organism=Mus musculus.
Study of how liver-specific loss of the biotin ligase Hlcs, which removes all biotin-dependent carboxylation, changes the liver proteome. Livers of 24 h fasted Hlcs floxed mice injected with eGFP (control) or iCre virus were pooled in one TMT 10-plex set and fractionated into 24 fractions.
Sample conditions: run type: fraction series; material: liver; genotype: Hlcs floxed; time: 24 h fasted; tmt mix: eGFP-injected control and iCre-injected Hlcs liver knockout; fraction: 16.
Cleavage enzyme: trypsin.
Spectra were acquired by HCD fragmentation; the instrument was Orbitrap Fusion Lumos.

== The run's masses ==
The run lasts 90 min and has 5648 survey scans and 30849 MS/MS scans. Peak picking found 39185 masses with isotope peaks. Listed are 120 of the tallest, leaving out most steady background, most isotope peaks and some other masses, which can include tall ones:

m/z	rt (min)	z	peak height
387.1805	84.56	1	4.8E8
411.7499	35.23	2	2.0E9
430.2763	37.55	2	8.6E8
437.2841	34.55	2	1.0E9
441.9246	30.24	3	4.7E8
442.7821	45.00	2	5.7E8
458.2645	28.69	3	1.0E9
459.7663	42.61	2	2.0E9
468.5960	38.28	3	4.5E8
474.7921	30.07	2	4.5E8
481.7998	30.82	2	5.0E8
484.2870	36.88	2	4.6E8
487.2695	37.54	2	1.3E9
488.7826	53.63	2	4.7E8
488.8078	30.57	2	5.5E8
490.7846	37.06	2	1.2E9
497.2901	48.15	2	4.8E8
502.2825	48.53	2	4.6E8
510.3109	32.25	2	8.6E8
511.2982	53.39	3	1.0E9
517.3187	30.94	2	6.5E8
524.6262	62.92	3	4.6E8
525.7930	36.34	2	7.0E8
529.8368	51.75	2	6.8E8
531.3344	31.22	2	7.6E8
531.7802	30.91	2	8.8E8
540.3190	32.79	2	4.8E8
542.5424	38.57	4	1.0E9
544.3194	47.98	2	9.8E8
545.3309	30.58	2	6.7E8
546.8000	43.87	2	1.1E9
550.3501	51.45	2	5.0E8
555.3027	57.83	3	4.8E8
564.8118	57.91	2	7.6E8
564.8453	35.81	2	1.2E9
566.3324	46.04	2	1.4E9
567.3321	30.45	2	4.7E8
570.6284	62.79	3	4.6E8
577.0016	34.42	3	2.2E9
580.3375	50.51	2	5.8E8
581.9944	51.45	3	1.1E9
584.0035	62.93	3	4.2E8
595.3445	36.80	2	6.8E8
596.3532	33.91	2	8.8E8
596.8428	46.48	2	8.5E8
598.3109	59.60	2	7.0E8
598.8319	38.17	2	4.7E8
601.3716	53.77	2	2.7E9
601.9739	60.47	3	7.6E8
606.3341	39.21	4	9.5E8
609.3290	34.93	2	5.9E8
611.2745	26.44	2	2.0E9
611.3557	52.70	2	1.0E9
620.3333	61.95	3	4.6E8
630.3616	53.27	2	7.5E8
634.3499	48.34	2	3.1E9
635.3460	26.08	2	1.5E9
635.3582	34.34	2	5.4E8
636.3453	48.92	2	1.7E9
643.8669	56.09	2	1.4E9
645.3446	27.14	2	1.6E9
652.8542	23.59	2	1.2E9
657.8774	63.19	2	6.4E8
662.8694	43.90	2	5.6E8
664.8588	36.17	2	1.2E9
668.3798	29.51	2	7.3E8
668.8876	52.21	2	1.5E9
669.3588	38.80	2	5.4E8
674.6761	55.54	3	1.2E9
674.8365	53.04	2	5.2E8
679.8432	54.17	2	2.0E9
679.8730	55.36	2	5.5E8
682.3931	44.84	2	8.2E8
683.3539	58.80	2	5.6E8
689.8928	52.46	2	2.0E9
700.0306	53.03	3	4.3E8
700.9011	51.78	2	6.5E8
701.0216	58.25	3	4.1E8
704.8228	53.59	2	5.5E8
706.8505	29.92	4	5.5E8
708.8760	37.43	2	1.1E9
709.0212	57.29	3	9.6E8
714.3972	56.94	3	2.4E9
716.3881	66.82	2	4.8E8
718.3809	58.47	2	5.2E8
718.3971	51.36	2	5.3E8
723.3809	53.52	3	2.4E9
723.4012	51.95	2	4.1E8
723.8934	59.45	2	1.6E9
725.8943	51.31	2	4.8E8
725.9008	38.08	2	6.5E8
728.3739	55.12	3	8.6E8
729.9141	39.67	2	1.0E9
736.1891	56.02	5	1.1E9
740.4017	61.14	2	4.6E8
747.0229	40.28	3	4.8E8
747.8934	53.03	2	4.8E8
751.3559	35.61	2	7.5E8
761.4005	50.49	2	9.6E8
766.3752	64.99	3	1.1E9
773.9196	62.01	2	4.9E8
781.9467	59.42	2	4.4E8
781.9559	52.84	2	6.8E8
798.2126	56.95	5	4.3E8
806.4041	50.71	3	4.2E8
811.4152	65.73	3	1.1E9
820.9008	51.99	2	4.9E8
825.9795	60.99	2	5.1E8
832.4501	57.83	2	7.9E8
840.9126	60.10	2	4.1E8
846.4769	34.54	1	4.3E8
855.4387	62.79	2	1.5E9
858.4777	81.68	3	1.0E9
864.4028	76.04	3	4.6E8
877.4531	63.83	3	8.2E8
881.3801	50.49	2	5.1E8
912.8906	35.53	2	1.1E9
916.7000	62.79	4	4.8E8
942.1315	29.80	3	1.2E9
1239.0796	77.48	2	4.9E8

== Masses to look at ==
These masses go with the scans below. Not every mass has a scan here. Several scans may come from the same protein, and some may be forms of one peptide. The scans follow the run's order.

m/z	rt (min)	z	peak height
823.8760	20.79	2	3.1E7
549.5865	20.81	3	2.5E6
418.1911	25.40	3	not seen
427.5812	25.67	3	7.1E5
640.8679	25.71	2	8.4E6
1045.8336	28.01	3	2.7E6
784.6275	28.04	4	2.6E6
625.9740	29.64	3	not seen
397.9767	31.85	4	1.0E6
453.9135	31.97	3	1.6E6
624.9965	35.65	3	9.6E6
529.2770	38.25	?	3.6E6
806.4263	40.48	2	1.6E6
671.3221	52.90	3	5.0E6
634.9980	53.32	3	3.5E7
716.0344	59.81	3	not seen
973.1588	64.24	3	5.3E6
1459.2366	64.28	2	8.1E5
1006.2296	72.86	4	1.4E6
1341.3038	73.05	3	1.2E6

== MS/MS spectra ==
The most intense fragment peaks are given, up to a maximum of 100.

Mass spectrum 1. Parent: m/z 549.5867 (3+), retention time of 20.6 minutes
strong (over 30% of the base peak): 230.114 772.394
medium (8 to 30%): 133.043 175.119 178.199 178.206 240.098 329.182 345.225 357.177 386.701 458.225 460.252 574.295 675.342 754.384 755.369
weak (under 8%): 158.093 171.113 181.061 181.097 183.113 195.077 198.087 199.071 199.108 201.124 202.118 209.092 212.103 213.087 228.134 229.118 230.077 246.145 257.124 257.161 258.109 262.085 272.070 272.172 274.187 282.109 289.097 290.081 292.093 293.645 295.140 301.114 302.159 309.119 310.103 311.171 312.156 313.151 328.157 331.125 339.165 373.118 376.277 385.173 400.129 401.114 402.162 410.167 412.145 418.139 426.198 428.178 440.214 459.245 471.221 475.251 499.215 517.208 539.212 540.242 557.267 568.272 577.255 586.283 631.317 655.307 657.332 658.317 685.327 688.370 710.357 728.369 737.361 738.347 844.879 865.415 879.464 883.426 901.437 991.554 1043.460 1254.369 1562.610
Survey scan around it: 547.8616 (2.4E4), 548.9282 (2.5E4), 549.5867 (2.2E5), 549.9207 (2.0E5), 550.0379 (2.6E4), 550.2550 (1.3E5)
Fragment annotation:
| m/z | ion |
|---|---|
| 772.394 | y7 |
| 230.114 | b2 |
| 675.342 | y6 |
| 345.225 | y3 |
| 574.295 | y5 |
| 754.384 | y7-H2O |
| 329.182 | b3 |
| 175.119 | y1 |
| 458.225 | b4 |
| 460.252 | y4 |
| 386.701 | y7^2 |
| 133.043 | imm(C(cam)) |
| 240.098 | EQ-H2O internal |
| 357.177 | QVE internal |
| 755.369 | y7-NH3 |
| 290.081 | C[+57.0215]E internal |
| 883.426 | y8-H2O |
| 171.113 | AV internal |
| 272.070 | C[+57.0215]E-H2O internal |
| 901.437 | y8 |
| 229.118 | VE internal |
| 428.178 | PTND internal |
| 212.103 | b2-H2O |
| 301.114 | NDA internal |
| 274.187 | y2 |
| 499.215 | PTNDA internal |
| 557.267 | y5-NH3 |
| 258.109 | EQ internal |
| 201.124 | VE-CO internal |
| 199.108 | PT internal |
| 262.085 | C[+57.0215]E-CO internal |
| 230.077 | ND internal |
| 586.283 | b5 |
| 312.156 | b3-NH3 |
| 400.129 | EQC[+57.0215]-H2O internal |
| 440.214 | b4-H2O |
| 295.140 | PTN-H2O internal |
| 418.139 | EQC[+57.0215] internal |
| 1043.460 | y9-H2O |
| 568.272 | b5-H2O |
| 313.151 | PTN internal |
| 402.162 | TNDA internal |
| 289.097 | QC[+57.0215] internal |
| 331.125 | TND internal |
| 228.134 | QV internal |
| 158.093 | y1-NH3 |
| 657.332 | y6-H2O |
| 311.171 | b3-H2O |
| 658.317 | y6-NH3 |
| 517.208 | VEQC[+57.0215] internal |
| 257.161 | y2-NH3 |
| 202.118 | a2 |
| 339.165 | QVE-H2O internal |
| 181.097 | PT-H2O internal |
| 213.087 | b2-NH3 |
Sequences that fit:
* TQVEQC[+57.0215]EPTNDAVR (prob. 0.99)
From: Glycogen [starch] synthase, liver (Gys2, Q8VCB3)

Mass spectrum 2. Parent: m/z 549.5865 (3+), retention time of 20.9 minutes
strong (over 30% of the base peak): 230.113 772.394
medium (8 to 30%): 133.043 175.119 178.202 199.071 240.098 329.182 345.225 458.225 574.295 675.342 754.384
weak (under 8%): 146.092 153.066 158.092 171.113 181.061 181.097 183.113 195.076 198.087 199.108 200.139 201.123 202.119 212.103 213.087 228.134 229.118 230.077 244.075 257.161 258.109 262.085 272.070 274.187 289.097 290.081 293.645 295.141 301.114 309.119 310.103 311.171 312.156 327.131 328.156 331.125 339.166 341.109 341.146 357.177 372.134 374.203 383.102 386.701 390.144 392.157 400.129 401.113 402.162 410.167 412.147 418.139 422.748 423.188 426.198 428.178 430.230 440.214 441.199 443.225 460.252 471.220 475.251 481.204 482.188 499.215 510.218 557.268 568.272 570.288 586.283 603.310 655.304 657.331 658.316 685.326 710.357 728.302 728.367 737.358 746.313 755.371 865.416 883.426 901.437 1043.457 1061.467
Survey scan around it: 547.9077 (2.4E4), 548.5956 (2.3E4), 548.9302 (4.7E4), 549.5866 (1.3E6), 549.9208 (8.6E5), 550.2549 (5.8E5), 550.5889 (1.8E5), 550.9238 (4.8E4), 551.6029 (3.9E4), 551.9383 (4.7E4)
The same precursor as scan 1 and at about the same time. Recurring here: that scan's y2, y3, y4, y5, y6, y7, y7^2 and y8.
Fragment annotation:
| m/z | ion |
|---|---|
| 772.394 | y7 |
| 230.113 | b2 |
| 675.342 | y6 |
| 345.225 | y3 |
| 574.295 | y5 |
| 754.384 | y7-H2O |
| 329.182 | b3 |
| 175.119 | y1 |
| 458.225 | b4 |
| 133.043 | imm(C(cam)) |
| 240.098 | EQ-H2O internal |
| 460.252 | y4 |
| 290.081 | C[+57.0215]E internal |
| 755.371 | y7-NH3 |
| 883.426 | y8-H2O |
| 357.177 | QVE internal |
| 428.178 | PTND internal |
| 386.701 | y7^2 |
| 171.113 | AV internal |
| 229.118 | VE internal |
| 901.437 | y8 |
| 272.070 | C[+57.0215]E-H2O internal |
| 499.215 | PTNDA internal |
| 557.268 | y5-NH3 |
| 212.103 | b2-H2O |
| 258.109 | EQ internal |
| 1043.457 | y9-H2O |
| 586.283 | b5 |
| 440.214 | b4-H2O |
| 1061.467 | y9 |
| 201.123 | VE-CO internal |
| 400.129 | EQC[+57.0215]-H2O internal |
| 199.108 | PT internal |
| 658.316 | y6-NH3 |
| 274.187 | y2 |
| 418.139 | EQC[+57.0215] internal |
| 301.114 | NDA internal |
| 289.097 | QC[+57.0215] internal |
| 568.272 | b5-H2O |
| 181.097 | PT-H2O internal |
| 430.230 | a4 |
| 158.092 | y1-NH3 |
| 311.171 | b3-H2O |
| 202.119 | a2 |
| 262.085 | C[+57.0215]E-CO internal |
| 230.077 | ND internal |
| 312.156 | b3-NH3 |
| 402.162 | TNDA internal |
| 657.331 | y6-H2O |
| 257.161 | y2-NH3 |
| 746.313 | b6 |
| 339.166 | QVE-H2O internal |
| 441.199 | b4-NH3 |
| 213.087 | b2-NH3 |
| 228.134 | QV internal |
| 443.225 | y4-NH3 |
| 331.125 | TND internal |
| 200.139 | QV-CO internal |
| 728.302 | b6-H2O |
Sequences that fit:
* TQVEQC[+57.0215]EPTNDAVR (prob. 0.99)
From: Glycogen [starch] synthase, liver (Gys2, Q8VCB3)

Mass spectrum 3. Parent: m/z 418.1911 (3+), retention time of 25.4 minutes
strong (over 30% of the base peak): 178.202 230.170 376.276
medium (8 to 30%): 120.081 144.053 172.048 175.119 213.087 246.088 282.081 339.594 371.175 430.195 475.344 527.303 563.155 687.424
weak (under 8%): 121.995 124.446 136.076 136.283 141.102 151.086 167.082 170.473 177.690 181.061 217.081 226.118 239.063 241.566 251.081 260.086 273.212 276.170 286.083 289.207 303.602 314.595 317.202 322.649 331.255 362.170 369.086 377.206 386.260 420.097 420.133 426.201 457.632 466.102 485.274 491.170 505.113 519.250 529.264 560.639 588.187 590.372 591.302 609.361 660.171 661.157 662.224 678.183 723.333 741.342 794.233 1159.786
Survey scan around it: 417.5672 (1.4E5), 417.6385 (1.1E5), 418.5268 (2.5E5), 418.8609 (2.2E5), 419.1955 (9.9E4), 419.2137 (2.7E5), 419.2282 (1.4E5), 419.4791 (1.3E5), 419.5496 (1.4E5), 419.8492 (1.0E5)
Fragment annotation: none
Sequences that fit: unassigned

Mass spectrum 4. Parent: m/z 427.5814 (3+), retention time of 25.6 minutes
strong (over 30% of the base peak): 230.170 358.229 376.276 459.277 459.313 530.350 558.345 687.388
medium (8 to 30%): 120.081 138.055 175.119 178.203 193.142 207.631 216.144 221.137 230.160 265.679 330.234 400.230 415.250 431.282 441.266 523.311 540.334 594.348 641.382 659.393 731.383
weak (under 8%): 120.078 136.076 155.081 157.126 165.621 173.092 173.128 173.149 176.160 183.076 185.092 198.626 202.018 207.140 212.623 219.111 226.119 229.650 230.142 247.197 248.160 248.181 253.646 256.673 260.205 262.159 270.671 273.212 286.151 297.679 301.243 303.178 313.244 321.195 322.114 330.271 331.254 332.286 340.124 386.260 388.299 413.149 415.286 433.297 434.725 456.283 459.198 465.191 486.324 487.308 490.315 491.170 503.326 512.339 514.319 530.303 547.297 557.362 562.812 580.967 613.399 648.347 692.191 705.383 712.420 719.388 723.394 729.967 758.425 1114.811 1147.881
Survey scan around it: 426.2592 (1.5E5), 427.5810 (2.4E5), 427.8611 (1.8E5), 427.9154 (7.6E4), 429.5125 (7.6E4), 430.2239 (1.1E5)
Fragment annotation:
| m/z | ion |
|---|---|
| 459.277 | b2 |
| 376.276 | y1 |
| 230.170 | whole tag |
| 358.229 | b1 |
| 530.350 | a3 |
| 459.313 | y2-CH4SO |
| 687.388 | b4 |
| 558.345 | b3 |
| 230.160 | y2-CH4SO^2 |
| 659.393 | a4 |
| 441.266 | b2-H2O |
| 431.282 | a2 |
| 265.679 | y3-CH4SO^2 |
| 523.311 | y2 |
| 330.234 | a1 |
| 540.334 | b3-H2O |
| 594.348 | y3 |
| 758.425 | b5 |
| 262.159 | y2^2 |
| 723.394 | y4 |
| 705.383 | y4-H2O |
| 253.646 | y2-NH3^2 |
| 297.679 | y3^2 |
Sequences that fit:
* [+229.1629]-QTVEAM[+15.9949]K[+229.1629] (prob. 0.99)
From: Inter-alpha-trypsin inhibitor heavy chain H2 (Itih2, Q61703)

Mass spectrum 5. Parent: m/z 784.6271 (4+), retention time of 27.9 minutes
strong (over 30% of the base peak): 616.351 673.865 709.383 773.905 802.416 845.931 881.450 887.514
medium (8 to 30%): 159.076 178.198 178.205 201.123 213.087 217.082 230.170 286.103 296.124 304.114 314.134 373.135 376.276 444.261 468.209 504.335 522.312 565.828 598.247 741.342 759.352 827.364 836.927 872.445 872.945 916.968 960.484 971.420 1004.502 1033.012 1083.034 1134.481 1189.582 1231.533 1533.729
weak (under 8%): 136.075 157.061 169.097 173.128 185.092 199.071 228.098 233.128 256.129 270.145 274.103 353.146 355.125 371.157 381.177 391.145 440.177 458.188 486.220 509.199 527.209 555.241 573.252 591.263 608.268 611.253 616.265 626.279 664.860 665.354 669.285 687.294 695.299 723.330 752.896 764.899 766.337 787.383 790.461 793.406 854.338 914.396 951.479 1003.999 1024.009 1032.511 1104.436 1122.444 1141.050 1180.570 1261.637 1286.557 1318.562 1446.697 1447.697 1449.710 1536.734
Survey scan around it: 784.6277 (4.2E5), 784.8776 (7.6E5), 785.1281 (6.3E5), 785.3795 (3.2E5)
Fragment annotation:
| m/z | ion |
|---|---|
| 845.931 | y14^2 |
| 709.383 | y11^2 |
| 802.416 | y13^2 |
| 616.351 | y9^2 |
| 881.450 | y15^2 |
| 673.865 | y10^2 |
| 887.514 | y6 |
| 773.905 | y12^2 |
| 759.352 | b8 |
| 916.968 | y16^2 |
| 565.828 | y8^2 |
| 960.484 | y17^2 |
| 836.927 | y14-H2O^2 |
| 376.276 | y1 |
| 230.170 | whole tag |
| 213.087 | PD internal |
| 1033.012 | y19^2 M+1 |
| 872.945 | y15-H2O^2 M+1 |
| 741.342 | b8-H2O |
| 296.124 | ESP-H2O internal |
| 1004.502 | y18^2 M+1 |
| 314.134 | ESP internal |
| 504.335 | y2 |
| 872.445 | y15-H2O^2 |
| 444.261 | y6^2 |
| 522.312 | y7^2 |
| 304.114 | SSE internal |
| 201.123 | b2 |
| 217.082 | SE internal |
| 1083.034 | y20^2 |
| 286.103 | SSE-H2O internal |
| 373.135 | GEAD internal |
| 159.076 | TG internal |
| 591.263 | b6 |
| 1032.511 | y19^2 |
| 458.188 | PDTGS internal |
| 573.252 | b6-H2O |
| 1180.570 | y22-NH3^2 |
| 793.406 | y13-H2O^2 |
| 274.103 | DTG internal |
| 173.128 | a2 |
| 270.145 | b3-H2O |
| 371.157 | PDTG internal |
| 185.092 | SP internal |
| 665.354 | y10-NH3^2 |
| 169.097 | PA internal |
| 1003.999 | y18^2 |
| 790.461 | y5 |
| 256.129 | SPA internal |
| 764.899 | y12-H2O^2 |
| 381.177 | PAPD internal |
| 486.220 | b5-H2O |
| 664.860 | y10-H2O^2 |
| 391.145 | SSSE internal |
| 199.071 | SE-H2O internal |
| 951.479 | y17-H2O^2 |
Sequences that fit:
* LSSSESPAPDTGSSAASGEADTSRPGTQQK[+229.1629] (prob. 0.99)
From: Kinesin-like protein KIF21A (Kif21a, Q9QXL2)

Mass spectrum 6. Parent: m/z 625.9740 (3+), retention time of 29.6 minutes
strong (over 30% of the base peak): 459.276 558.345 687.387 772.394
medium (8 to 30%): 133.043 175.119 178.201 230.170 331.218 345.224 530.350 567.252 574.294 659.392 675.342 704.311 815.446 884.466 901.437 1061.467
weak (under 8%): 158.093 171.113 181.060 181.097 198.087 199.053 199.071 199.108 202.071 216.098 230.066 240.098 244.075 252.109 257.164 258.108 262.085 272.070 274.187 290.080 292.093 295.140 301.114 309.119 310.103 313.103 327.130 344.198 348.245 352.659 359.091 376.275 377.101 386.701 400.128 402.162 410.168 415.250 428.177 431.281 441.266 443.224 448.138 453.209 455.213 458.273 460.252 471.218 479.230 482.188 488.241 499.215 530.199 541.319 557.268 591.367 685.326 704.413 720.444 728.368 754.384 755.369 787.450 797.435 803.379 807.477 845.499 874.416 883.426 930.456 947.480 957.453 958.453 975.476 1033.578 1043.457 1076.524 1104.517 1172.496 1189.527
Compared with scan 1, this peptide measures about 229.16 Da heavier. The peaks in common include that scan's y2, y3, y4, y5, y6, y7, y7^2 and y8. Moved by the same mass: that scan's b2 to 459.276, b3 to 558.345, b4 to 687.387, b5 to 815.446.
Fragment annotation:
| m/z | ion |
|---|---|
| 772.394 | y7 |
| 459.276 | b2 |
| 687.387 | b4 |
| 558.345 | b3 |
| 815.446 | b5 |
| 345.224 | y3 |
| 175.119 | y1 |
| 530.350 | a3 |
| 675.342 | y6 |
| 1061.467 | y9 |
| 901.437 | y8 |
| 574.294 | y5 |
| 659.392 | a4 |
| 230.170 | whole tag |
| 331.218 | b1 |
| 133.043 | imm(C(cam)) |
| 883.426 | y8-H2O |
| 240.098 | EQ-H2O internal |
| 754.384 | y7-H2O |
| 755.369 | y7-NH3 |
| 787.450 | a5 |
| 1104.517 | b7 |
| 386.701 | y7^2 |
| 431.281 | a2 |
| 290.080 | C[+57.0215]E internal |
| 171.113 | AV internal |
| 428.177 | PTND internal |
| 947.480 | a6 |
| 460.252 | y4 |
| 499.215 | PTNDA internal |
| 1076.524 | a7 |
| 541.319 | b3-NH3 |
| 441.266 | b2-H2O |
| 272.070 | C[+57.0215]E-H2O internal |
| 257.164 | y2-NH3 |
| 958.453 | b6-NH3 |
| 797.435 | b5-H2O |
| 258.108 | EQ internal |
| 975.476 | b6 |
| 198.087 | TN-H2O internal |
| 1189.527 | y10 |
| 274.187 | y2 |
| 557.268 | y5-NH3 |
| 262.085 | C[+57.0215]E-CO internal |
| 216.098 | TN internal |
| 1043.457 | y9-H2O |
| 199.108 | PT internal |
| 1172.496 | y10-NH3 |
| 301.114 | NDA internal |
| 181.097 | PT-H2O internal |
| 158.093 | y1-NH3 |
| 443.224 | y4-NH3 |
| 402.162 | TNDA internal |
Sequences that fit:
* [+229.1629]-TQVEQC[+57.0215]EPTNDAVR (prob. 0.99)
From: Glycogen [starch] synthase, liver (Gys2, Q8VCB3)

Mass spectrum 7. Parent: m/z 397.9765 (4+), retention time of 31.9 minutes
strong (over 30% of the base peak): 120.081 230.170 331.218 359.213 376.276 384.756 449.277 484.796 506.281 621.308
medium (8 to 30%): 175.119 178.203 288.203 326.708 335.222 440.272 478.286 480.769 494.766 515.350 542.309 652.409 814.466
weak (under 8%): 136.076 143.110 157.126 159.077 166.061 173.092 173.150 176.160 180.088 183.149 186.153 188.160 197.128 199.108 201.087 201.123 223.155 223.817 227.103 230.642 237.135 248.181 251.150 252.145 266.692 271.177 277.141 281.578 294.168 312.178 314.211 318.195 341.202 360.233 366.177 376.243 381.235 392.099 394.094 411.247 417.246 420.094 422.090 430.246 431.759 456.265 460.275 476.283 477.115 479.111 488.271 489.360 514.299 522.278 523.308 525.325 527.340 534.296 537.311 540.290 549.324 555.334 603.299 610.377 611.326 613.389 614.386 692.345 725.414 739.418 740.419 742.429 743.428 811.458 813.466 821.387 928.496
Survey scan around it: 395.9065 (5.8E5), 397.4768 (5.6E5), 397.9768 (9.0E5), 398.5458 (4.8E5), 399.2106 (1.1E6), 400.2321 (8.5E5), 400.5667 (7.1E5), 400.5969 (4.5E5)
Fragment annotation:
| m/z | ion |
|---|---|
| 359.213 | b1 |
| 230.170 | whole tag |
| 120.081 | imm(F) |
| 621.308 | b3 |
| 376.276 | y1 |
| 331.218 | a1 |
| 506.281 | b2 |
| 449.277 | y5^2 |
| 384.756 | y4^2 |
| 484.796 | y6^2 |
| 326.708 | y3-NH3^2 |
| 335.222 | y3^2 |
| 515.350 | y2-NH3 |
| 478.286 | a2 |
| 440.272 | y5-H2O^2 |
| 542.309 | y7^2 |
| 652.409 | y3-NH3 |
| 266.692 | y2^2 |
| 692.345 | b4 |
| 488.271 | b2-H2O |
| 376.243 | y4-NH3^2 |
| 522.278 | EVHR internal |
| 173.092 | AE-CO internal |
| 237.135 | VH internal |
| 223.817 | y3^3 |
| 366.177 | EVH internal |
| 201.087 | AE internal |
| 294.168 | HR internal |
| 476.283 | y6-NH3^2 |
| 603.299 | b3-H2O |
| 821.387 | b5 |
Sequences that fit:
* [+229.1629]-EFN[+0.9840]AEVHRK[+229.1629] (prob. 0.99)
From: Large ribosomal subunit protein uL18 (Rpl5, P47962)

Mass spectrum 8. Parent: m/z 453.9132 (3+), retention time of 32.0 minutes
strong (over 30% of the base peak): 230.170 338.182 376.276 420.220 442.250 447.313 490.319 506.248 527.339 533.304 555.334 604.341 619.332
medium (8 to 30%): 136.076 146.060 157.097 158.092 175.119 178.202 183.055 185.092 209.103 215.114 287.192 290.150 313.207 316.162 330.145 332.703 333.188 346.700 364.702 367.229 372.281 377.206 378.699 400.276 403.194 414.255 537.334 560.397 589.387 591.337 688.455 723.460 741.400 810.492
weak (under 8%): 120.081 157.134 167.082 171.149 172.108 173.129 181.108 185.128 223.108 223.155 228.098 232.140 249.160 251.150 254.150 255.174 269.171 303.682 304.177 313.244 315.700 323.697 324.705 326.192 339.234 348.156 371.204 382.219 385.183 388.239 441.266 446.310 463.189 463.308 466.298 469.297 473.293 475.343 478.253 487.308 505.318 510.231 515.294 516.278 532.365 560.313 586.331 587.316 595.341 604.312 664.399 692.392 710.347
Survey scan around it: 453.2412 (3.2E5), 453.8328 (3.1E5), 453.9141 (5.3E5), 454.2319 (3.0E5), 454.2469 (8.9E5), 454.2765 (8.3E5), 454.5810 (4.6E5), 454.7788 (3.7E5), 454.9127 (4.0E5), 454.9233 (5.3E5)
Fragment annotation:
| m/z | ion |
|---|---|
| 604.341 | y6 |
| 555.334 | b3-CH4SO |
| 442.250 | b2-CH4SO |
| 533.304 | y5 |
| 506.248 | b2 |
| 420.220 | y4 |
| 230.170 | whole tag |
| 619.332 | b3 |
| 175.119 | y1 |
| 158.092 | y1-NH3 |
| 215.114 | y2-NH3 |
| 316.162 | y3-NH3 |
| 741.400 | y7 |
| 378.699 | b4^2 |
| 333.188 | y3 |
| 591.337 | a3 |
| 377.206 | b1 |
| 403.194 | y4-NH3 |
| 478.253 | a2 |
| 371.204 | y7^2 |
| 692.392 | b4-CH4SO |
| 515.294 | y5-H2O |
| 586.331 | y6-H2O |
| 516.278 | y5-NH3 |
| 587.316 | y6-NH3 |
| 232.140 | y2 |
Sequences that fit:
* [+229.1629]-M[+15.9949]ELHALSTGR (prob. 0.99)
From: Proteasome subunit beta type-10 (Psmb10, O35955)

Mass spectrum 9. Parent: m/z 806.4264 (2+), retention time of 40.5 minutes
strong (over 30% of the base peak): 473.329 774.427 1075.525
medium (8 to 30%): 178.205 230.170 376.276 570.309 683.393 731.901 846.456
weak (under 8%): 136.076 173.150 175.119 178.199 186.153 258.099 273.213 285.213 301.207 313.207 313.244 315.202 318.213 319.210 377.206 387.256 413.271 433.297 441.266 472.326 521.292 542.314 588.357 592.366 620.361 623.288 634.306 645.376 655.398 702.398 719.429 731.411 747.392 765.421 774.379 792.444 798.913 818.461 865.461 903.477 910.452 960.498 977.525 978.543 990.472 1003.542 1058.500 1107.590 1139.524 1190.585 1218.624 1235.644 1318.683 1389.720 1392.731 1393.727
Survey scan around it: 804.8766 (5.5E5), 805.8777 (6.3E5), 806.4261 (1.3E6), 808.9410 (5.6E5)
Fragment annotation:
| m/z | ion |
|---|---|
| 473.329 | y2 |
| 1075.525 | b8-CH4SO |
| 774.427 | precursor-CH4SO^2 |
| 230.170 | whole tag |
| 570.309 | b3-CH4SO |
| 683.393 | b4-CH4SO |
| 846.456 | b5-CH4SO |
| 376.276 | y1 |
| 1139.524 | b8 |
| 702.398 | y5 |
| 441.266 | b2-CH4SO |
| 865.461 | y6 |
| 903.477 | b6-CH4SO |
| 634.306 | b3 |
| 960.498 | b7-CH4SO |
| 747.392 | b4 |
| 978.543 | y7 |
| 377.206 | b1 |
| 1218.624 | y9-NH3 |
| 1235.644 | y9 |
| 1107.590 | y8 |
| 136.076 | imm(Y) |
| 645.376 | y4 |
| 588.357 | y3 |
| 910.452 | b5 |
Sequences that fit:
* [+229.1629]-M[+15.9949]QELYGGDPK[+229.1629] (prob. 0.99)
From: 17S U2 SnRNP complex component HTATSF1 (Htatsf1, Q8BGC0)

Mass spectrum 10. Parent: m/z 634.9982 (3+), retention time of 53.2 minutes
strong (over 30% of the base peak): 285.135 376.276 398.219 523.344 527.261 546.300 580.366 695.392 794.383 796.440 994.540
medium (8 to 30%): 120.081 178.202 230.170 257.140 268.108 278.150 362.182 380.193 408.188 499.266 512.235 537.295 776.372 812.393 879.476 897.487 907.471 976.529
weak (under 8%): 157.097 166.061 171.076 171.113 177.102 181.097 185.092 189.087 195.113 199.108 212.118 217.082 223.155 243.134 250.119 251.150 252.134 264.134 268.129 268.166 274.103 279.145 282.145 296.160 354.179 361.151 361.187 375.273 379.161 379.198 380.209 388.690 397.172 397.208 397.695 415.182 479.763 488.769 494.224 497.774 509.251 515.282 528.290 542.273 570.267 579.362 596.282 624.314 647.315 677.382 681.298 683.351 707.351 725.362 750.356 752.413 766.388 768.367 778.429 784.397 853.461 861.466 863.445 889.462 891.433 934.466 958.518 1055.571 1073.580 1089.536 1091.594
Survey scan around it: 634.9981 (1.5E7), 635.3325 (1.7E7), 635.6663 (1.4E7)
Fragment annotation:
| m/z | ion |
|---|---|
| 580.366 | y3 |
| 285.135 | b2 |
| 376.276 | y1 |
| 527.261 | b4 |
| 398.219 | b3 |
| 695.392 | y4 |
| 796.440 | y5 |
| 794.383 | b7-H2O |
| 546.300 | y8^2 |
| 994.540 | y7 |
| 523.344 | y2 |
| 897.487 | y6 |
| 812.393 | b7 |
| 230.170 | whole tag |
| 537.295 | y8-H2O^2 |
| 512.235 | PPTTD internal |
| 257.140 | a2 |
| 976.529 | y7-H2O |
| 278.150 | PPT-H2O internal |
| 120.081 | imm(F) |
| 362.182 | HLE-H2O internal |
| 499.266 | a4 |
| 380.193 | HLE internal |
| 879.476 | y6-H2O |
| 251.150 | HL internal |
| 296.160 | PPT internal |
| 707.351 | b6-H2O |
| 171.113 | PT-CO internal |
| 181.097 | PT-H2O internal |
| 497.774 | y7^2 |
| 199.108 | PT internal |
| 415.182 | EPTS internal |
| 778.429 | y5-H2O |
| 157.097 | SP-CO internal |
| 677.382 | y4-H2O |
| 488.769 | y7-H2O^2 |
| 380.209 | b3-H2O |
| 195.113 | PP internal |
| 282.145 | SPP internal |
| 217.082 | TD internal |
| 185.092 | SP internal |
| 397.695 | b7-H2O^2 |
| 784.397 | a7 |
| 725.362 | b6 |
| 509.251 | b4-H2O |
| 223.155 | HL-CO internal |
| 171.076 | TS-H2O internal |
| 1073.580 | y8-H2O |
| 624.314 | b5 |
| 397.208 | PPTT internal |
| 264.134 | b4^2 |
| 274.103 | TDG internal |
| 243.134 | LE internal |
| 189.087 | TS internal |
| 1091.594 | y8 |
| 1089.536 | b10-H2O |
| 354.179 | b6-H2O^2 |
| 891.433 | b8-H2O |
Sequences that fit:
* FHLEPTSPPTTDGFK[+229.1629] (prob. 0.99)
From: Glycogen [starch] synthase, liver (Gys2, Q8VCB3)

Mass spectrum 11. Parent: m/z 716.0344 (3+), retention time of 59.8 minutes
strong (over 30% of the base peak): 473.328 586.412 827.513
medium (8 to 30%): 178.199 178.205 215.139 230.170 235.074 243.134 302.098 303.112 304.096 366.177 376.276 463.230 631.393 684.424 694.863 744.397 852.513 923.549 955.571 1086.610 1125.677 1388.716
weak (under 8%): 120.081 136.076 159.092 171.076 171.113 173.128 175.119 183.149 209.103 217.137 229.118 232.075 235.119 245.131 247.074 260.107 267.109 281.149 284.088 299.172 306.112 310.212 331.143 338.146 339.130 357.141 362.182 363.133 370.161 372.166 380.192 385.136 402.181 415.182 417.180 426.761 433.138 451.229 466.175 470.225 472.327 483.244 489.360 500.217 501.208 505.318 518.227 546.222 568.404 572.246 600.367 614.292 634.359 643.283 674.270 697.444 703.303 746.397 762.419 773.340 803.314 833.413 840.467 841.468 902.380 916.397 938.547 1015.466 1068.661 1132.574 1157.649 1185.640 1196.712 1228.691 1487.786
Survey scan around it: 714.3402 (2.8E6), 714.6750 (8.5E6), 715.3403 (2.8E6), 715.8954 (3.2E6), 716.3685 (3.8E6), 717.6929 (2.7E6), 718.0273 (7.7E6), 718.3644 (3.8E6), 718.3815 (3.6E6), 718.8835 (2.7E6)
Fragment annotation:
| m/z | ion |
|---|---|
| 473.328 | y2 |
| 586.412 | y3 |
| 376.276 | y1 |
| 852.513 | y5 |
| 215.139 | a2 |
| 230.170 | whole tag |
| 923.549 | y6 |
| 243.134 | b2 |
| 303.112 | C[+57.0215]AA internal |
| 302.098 | EGD internal |
| 304.096 | GDM internal |
| 1086.610 | y7 |
| 744.397 | y11^2 |
| 1388.716 | y10 |
| 694.863 | y10^2 |
| 1157.649 | y8 |
| 284.088 | EGD-H2O internal |
| 136.076 | imm(Y) |
| 697.444 | y4-H2O |
| 338.146 | AHE internal |
| 433.138 | EGDM internal |
| 331.143 | VC[+57.0215]A internal |
| 260.107 | VC[+57.0215] internal |
| 415.182 | b4 |
| 267.109 | HE internal |
| 362.182 | HEL-H2O internal |
| 1228.691 | y9 |
| 426.761 | y5^2 |
| 217.137 | MI-CO internal |
| 466.175 | C[+57.0215]AAY internal |
| 232.075 | C[+57.0215]A internal |
| 501.208 | YAHE internal |
| 209.103 | AH internal |
| 417.180 | GDMI internal |
| 245.131 | MI internal |
| 402.181 | VC[+57.0215]AA internal |
| 372.166 | YAH internal |
| 546.222 | b5 |
| 1487.786 | y11 |
| 247.074 | DM internal |
| 451.229 | AHEL internal |
| 568.404 | y3-H2O |
| 518.227 | a5 |
| 380.192 | HEL internal |
Sequences that fit:
* IEGDMIVC[+57.0215]AAYAHELPK[+229.1629] (prob. 0.99)
From: Large ribosomal subunit protein uL18 (Rpl5, P47962)

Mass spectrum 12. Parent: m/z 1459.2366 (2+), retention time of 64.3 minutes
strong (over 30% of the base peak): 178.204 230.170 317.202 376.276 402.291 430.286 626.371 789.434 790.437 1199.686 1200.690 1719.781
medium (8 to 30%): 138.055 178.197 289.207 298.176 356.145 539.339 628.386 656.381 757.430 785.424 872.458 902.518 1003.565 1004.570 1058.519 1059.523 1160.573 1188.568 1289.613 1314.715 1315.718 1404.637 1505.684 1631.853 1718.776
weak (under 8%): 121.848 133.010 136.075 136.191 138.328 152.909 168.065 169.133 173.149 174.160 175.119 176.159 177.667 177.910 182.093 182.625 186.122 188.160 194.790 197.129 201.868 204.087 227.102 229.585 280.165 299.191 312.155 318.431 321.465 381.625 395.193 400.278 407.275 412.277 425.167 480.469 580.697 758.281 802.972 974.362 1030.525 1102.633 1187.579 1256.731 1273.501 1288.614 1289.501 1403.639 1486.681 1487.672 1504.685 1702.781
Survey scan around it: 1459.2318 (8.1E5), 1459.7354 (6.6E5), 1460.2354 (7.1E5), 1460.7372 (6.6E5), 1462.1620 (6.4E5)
Fragment annotation:
| m/z | ion |
|---|---|
| 317.202 | b1 |
| 230.170 | whole tag |
| 430.286 | b2 |
| 1199.686 | y8 |
| 626.371 | y3 |
| 376.276 | y1 |
| 402.291 | a2 |
| 789.434 | y4 |
| 1004.570 | y6 M+1 |
| 539.339 | y2 |
| 1003.565 | y6 |
| 785.424 | b5 |
| 656.381 | b4 |
| 902.518 | y5 |
| 289.207 | a1 |
| 1315.718 | y9 M+1 |
| 1059.523 | b8 M+1 |
| 1058.519 | b8 |
| 872.458 | b6 |
| 628.386 | a4 |
| 1314.715 | y9 |
| 1718.776 | b14 |
| 757.430 | a5 |
| 356.145 | PEE internal |
| 298.176 | PVT internal |
| 280.165 | PVT-H2O internal |
| 312.155 | VDP internal |
| 1030.525 | a8 |
| 1504.685 | b12 |
| 412.277 | b2-H2O |
| 1102.633 | y7 |
| 227.102 | PE internal |
| 1486.681 | b12-H2O |
| 1288.614 | b10 |
| 169.133 | PV-CO internal |
| 1403.639 | b11 |
| 197.129 | PV internal |
| 136.075 | imm(Y) |
Sequences that fit:
* [+229.1629]-SLPEESGEETDTVDPVTLYSYK[+229.1629] (prob. 0.99)
From: Inter-alpha-trypsin inhibitor heavy chain H2 (Itih2, Q61703)

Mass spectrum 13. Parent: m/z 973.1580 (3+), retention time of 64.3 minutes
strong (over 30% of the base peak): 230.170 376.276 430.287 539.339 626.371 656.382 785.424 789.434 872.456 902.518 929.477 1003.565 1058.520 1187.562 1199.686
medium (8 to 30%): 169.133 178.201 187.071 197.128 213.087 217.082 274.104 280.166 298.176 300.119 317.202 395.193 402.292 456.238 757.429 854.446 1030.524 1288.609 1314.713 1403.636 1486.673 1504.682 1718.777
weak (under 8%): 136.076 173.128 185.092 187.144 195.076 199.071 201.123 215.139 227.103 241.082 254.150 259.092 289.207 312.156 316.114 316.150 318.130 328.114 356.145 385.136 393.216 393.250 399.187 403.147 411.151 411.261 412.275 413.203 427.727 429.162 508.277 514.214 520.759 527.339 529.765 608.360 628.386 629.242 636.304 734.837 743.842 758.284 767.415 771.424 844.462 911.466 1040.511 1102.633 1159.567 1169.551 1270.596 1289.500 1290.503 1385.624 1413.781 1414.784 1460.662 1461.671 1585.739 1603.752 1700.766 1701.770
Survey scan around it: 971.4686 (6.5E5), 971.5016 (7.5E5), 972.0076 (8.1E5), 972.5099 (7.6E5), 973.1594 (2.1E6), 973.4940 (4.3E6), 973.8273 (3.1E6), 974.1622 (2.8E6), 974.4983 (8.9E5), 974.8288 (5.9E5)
Same neutral mass as scan 12, at another charge and at about the same time. The peaks in common include scan 12's y2, y3, y4, y5, y6, y7, y8 and y9.
Fragment annotation:
| m/z | ion |
|---|---|
| 789.434 | y4 |
| 626.371 | y3 |
| 430.287 | b2 |
| 785.424 | b5 |
| 1058.520 | b8 |
| 1199.686 | y8 |
| 376.276 | y1 |
| 1003.565 | y6 |
| 539.339 | y2 |
| 1187.562 | b9 |
| 656.382 | b4 |
| 872.456 | b6 |
| 902.518 | y5 |
| 230.170 | whole tag |
| 929.477 | b7 |
| 1314.713 | y9 |
| 280.166 | PVT-H2O internal |
| 1403.636 | b11 |
| 317.202 | b1 |
| 1718.777 | b14 |
| 169.133 | PV-CO internal |
| 298.176 | PVT internal |
| 402.292 | a2 |
| 197.128 | PV internal |
| 1486.673 | b12-H2O |
| 1030.524 | a8 |
| 300.119 | TDT-H2O internal |
| 1504.682 | b12 |
| 217.082 | ES internal |
| 213.087 | DP internal |
| 1288.609 | b10 |
| 187.071 | GE internal |
| 274.104 | ESG internal |
| 757.429 | a5 |
| 854.446 | b6-H2O |
| 911.466 | b7-H2O |
| 136.076 | imm(Y) |
| 1159.567 | a9 |
| 201.123 | TV internal |
| 215.139 | TL internal |
| 185.092 | DP-CO internal |
| 259.092 | EE internal |
| 1102.633 | y7 |
| 628.386 | a4 |
| 356.145 | PEE internal |
| 312.156 | VDP internal |
| 199.071 | ES-H2O internal |
| 413.203 | TVDP internal |
| 1603.752 | b13 |
| 844.462 | a6 |
| 318.130 | TDT internal |
| 241.082 | EE-H2O internal |
| 1040.511 | b8-H2O |
| 629.242 | PEESGE internal |
| 187.144 | TL-CO internal |
| 316.150 | DTV internal |
| 1701.770 | b14-H2O M+1 |
| 1270.596 | b10-H2O |
| 316.114 | GEE internal |
| 289.207 | a1 |
| 227.103 | PE internal |
| 1585.739 | b13-H2O |
| 412.275 | b2-H2O |
| 411.261 | PVTL internal |
| 403.147 | EESG internal |
| 173.128 | TV-CO internal |
| 1169.551 | b9-H2O |
| 771.424 | y4-H2O |
| 767.415 | b5-H2O |
| 1700.766 | b14-H2O |
| 1414.784 | y10 M+1 |
| 527.339 | b3 |
| 1413.781 | y10 |
| 608.360 | y3-H2O |
| 1385.624 | b11-H2O |
Sequences that fit:
* [+229.1629]-SLPEESGEETDTVDPVTLYSYK[+229.1629] (prob. 0.99)
From: Inter-alpha-trypsin inhibitor heavy chain H2 (Itih2, Q61703)

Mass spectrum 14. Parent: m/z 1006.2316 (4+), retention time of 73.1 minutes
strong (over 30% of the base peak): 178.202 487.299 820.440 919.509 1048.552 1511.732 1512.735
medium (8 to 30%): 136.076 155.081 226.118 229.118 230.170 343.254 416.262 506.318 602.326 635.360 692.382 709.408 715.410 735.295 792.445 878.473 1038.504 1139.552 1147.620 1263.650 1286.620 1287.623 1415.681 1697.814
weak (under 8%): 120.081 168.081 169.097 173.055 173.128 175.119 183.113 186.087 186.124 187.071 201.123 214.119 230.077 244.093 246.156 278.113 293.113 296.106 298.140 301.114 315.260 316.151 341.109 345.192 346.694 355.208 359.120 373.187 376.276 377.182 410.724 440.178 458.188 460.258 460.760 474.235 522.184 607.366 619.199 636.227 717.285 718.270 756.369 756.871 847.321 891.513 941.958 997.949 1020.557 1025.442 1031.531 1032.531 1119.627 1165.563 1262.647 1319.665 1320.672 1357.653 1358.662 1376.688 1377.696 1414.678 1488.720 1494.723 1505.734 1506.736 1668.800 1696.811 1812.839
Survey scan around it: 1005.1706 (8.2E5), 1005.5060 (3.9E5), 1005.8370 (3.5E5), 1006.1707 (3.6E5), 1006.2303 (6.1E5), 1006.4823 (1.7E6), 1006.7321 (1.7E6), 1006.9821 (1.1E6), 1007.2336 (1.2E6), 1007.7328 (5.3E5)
Fragment annotation:
| m/z | ion |
|---|---|
| 820.440 | b5 |
| 1512.735 | y14 M+1 |
| 1048.552 | b7 |
| 487.299 | y5 |
| 1511.732 | y14 |
| 919.509 | b6 |
| 1147.620 | b8 |
| 1139.552 | y10 |
| 635.360 | b3 |
| 1287.623 | y11 M+1 |
| 1038.504 | y9 |
| 1286.620 | y11 |
| 792.445 | a5 |
| 602.326 | y6 |
| 692.382 | b4 |
| 506.318 | b2 |
| 226.118 | QP internal |
| 343.254 | b1 |
| 878.473 | y8 |
| 715.410 | y7 |
| 155.081 | PG internal |
| 136.076 | imm(Y) |
| 230.170 | whole tag |
| 1415.681 | y13 M+1 |
| 229.118 | VE internal |
| 416.262 | y4 |
| 175.119 | y1 |
| 1414.678 | y13 |
| 359.120 | N[+0.9840]GGE internal |
| 278.113 | YN internal |
| 756.871 | y14^2 M+1 |
| 1358.662 | y12 M+1 |
| 891.513 | a6 |
| 1506.736 | b12 M+1 |
| 201.123 | SI internal |
| 1505.734 | b12 |
| 756.369 | y14^2 |
| 186.087 | GQ internal |
| 230.077 | N[+0.9840]GG internal |
| 1020.557 | a7 |
| 186.124 | NV-CO internal |
| 183.113 | SI-H2O internal |
| 315.260 | a1 |
| 1119.627 | a8 |
| 173.055 | N[+0.9840]G internal |
| 173.128 | SI-CO internal |
| 120.081 | imm(F) |
| 1357.653 | y12 |
| 1696.811 | y16 |
| 607.366 | a3 |
| 1320.672 | b10 M+1 |
| 1319.665 | b10 |
| 1377.696 | b11 M+1 |
| 246.156 | y2 |
| 298.140 | VES-H2O internal |
| 373.187 | PGAF internal |
| 214.119 | NV internal |
| 301.114 | DGQ internal |
| 187.071 | EG internal |
| 1262.647 | b9 |
| 244.093 | GGE internal |
| 474.235 | PGAFT internal |
| 1032.531 | b7-NH3 M+1 |
| 377.182 | YNV internal |
| 1376.688 | b11 |
| 1031.531 | b7-NH3 |
| 316.151 | VES internal |
| 293.113 | YE internal |
| 1668.800 | b13 |
Sequences that fit:
* [+229.1629]-IYEGQVEVN[+0.9840]GGEYNVESIDGQPGAFTC[+57.0215]YLDAGLAR (prob. 0.99)
From: Large ribosomal subunit protein uL18 (Rpl5, P47962)

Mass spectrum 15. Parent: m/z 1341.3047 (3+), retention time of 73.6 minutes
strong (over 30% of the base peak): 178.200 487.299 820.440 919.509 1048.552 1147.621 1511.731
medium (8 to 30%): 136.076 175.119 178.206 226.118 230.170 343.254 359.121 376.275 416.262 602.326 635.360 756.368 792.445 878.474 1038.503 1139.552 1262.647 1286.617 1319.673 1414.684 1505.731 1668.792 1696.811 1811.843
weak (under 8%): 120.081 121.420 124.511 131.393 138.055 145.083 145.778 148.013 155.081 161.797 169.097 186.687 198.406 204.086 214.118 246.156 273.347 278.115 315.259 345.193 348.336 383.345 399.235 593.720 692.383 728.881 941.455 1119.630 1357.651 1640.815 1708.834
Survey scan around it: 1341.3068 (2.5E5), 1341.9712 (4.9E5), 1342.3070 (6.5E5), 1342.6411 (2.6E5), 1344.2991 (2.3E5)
The same neutral mass as scan 14, in a different charge state. Recurring here: that scan's y9, y10, y11, y12, y13, y14, y14^2 and y16.
Fragment annotation:
| m/z | ion |
|---|---|
| 1511.731 | y14 |
| 1048.552 | b7 |
| 820.440 | b5 |
| 487.299 | y5 |
| 1147.621 | b8 |
| 919.509 | b6 |
| 1139.552 | y10 |
| 1262.647 | b9 |
| 1286.617 | y11 |
| 226.118 | QP internal |
| 878.474 | y8 |
| 230.170 | whole tag |
| 1696.811 | y16 |
| 602.326 | y6 |
| 136.076 | imm(Y) |
| 792.445 | a5 |
| 1668.792 | b13 |
| 635.360 | b3 |
| 1505.731 | b12 |
| 1038.503 | y9 |
| 1319.673 | b10 |
| 1811.843 | y17 |
| 359.121 | N[+0.9840]GGE internal |
| 175.119 | y1 |
| 343.254 | b1 |
| 1414.684 | y13 |
| 756.368 | y14^2 |
| 416.262 | y4 |
| 692.383 | b4 |
| 120.081 | imm(F) |
| 1119.630 | a8 |
| 315.259 | a1 |
| 278.115 | YN internal |
| 155.081 | PG internal |
| 1357.651 | y12 |
| 399.235 | y4-NH3 |
| 246.156 | y2 |
| 214.118 | NV internal |
Sequences that fit:
* [+229.1629]-IYEGQVEVN[+0.9840]GGEYNVESIDGQPGAFTC[+57.0215]YLDAGLAR (prob. 0.99)
From: Large ribosomal subunit protein uL18 (Rpl5, P47962)

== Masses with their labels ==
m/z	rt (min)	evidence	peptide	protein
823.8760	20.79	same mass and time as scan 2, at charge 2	TQVEQC[+57.0215]EPTNDAVR	Gys2
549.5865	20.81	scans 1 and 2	TQVEQC[+57.0215]EPTNDAVR	Gys2
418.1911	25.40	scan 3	unlabelled	-
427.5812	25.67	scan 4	[+229.1629]-QTVEAM[+15.9949]K[+229.1629]	Itih2
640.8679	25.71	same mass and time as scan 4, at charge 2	[+229.1629]-QTVEAM[+15.9949]K[+229.1629]	Itih2
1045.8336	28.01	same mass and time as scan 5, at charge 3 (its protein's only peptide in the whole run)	LSSSESPAPDTGSSAASGEADTSRPGTQQK[+229.1629]	Kif21a (rests on one peptide)
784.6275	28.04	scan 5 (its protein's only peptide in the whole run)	LSSSESPAPDTGSSAASGEADTSRPGTQQK[+229.1629]	Kif21a (rests on one peptide)
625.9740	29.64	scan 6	[+229.1629]-TQVEQC[+57.0215]EPTNDAVR	Gys2
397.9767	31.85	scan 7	[+229.1629]-EFN[+0.9840]AEVHRK[+229.1629]	Rpl5
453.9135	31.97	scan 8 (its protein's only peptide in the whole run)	[+229.1629]-M[+15.9949]ELHALSTGR	Psmb10 (rests on one peptide)
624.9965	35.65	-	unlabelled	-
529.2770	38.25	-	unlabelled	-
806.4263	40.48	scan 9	[+229.1629]-M[+15.9949]QELYGGDPK[+229.1629]	Htatsf1
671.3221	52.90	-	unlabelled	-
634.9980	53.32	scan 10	FHLEPTSPPTTDGFK[+229.1629]	Gys2
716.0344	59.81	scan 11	IEGDMIVC[+57.0215]AAYAHELPK[+229.1629]	Rpl5
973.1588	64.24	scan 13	[+229.1629]-SLPEESGEETDTVDPVTLYSYK[+229.1629]	Itih2
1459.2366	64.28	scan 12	[+229.1629]-SLPEESGEETDTVDPVTLYSYK[+229.1629]	Itih2
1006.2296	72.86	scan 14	[+229.1629]-IYEGQVEVN[+0.9840]GGEYNVESIDGQPGAFTC[+57.0215]YLDAGLAR	Rpl5
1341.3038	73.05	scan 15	[+229.1629]-IYEGQVEVN[+0.9840]GGEYNVESIDGQPGAFTC[+57.0215]YLDAGLAR	Rpl5

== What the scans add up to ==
- Scans 1, 2, 6 and 10: 2 peptides of Glycogen [starch] synthase, liver (Gys2, Q8VCB3). These scans cover residues 76-89 and 621-635 of its 704 residues.
- Scans 4, 12 and 13: 2 peptides of Inter-alpha-trypsin inhibitor heavy chain H2 (Itih2, Q61703). These scans cover residues 55-76 and 328-334 of its 946 residues.
- Scans 7, 11, 14 and 15: 3 peptides of Large ribosomal subunit protein uL18 (Rpl5, P47962). These scans cover residues 69-85, 118-152 and 189-197 of its 297 residues.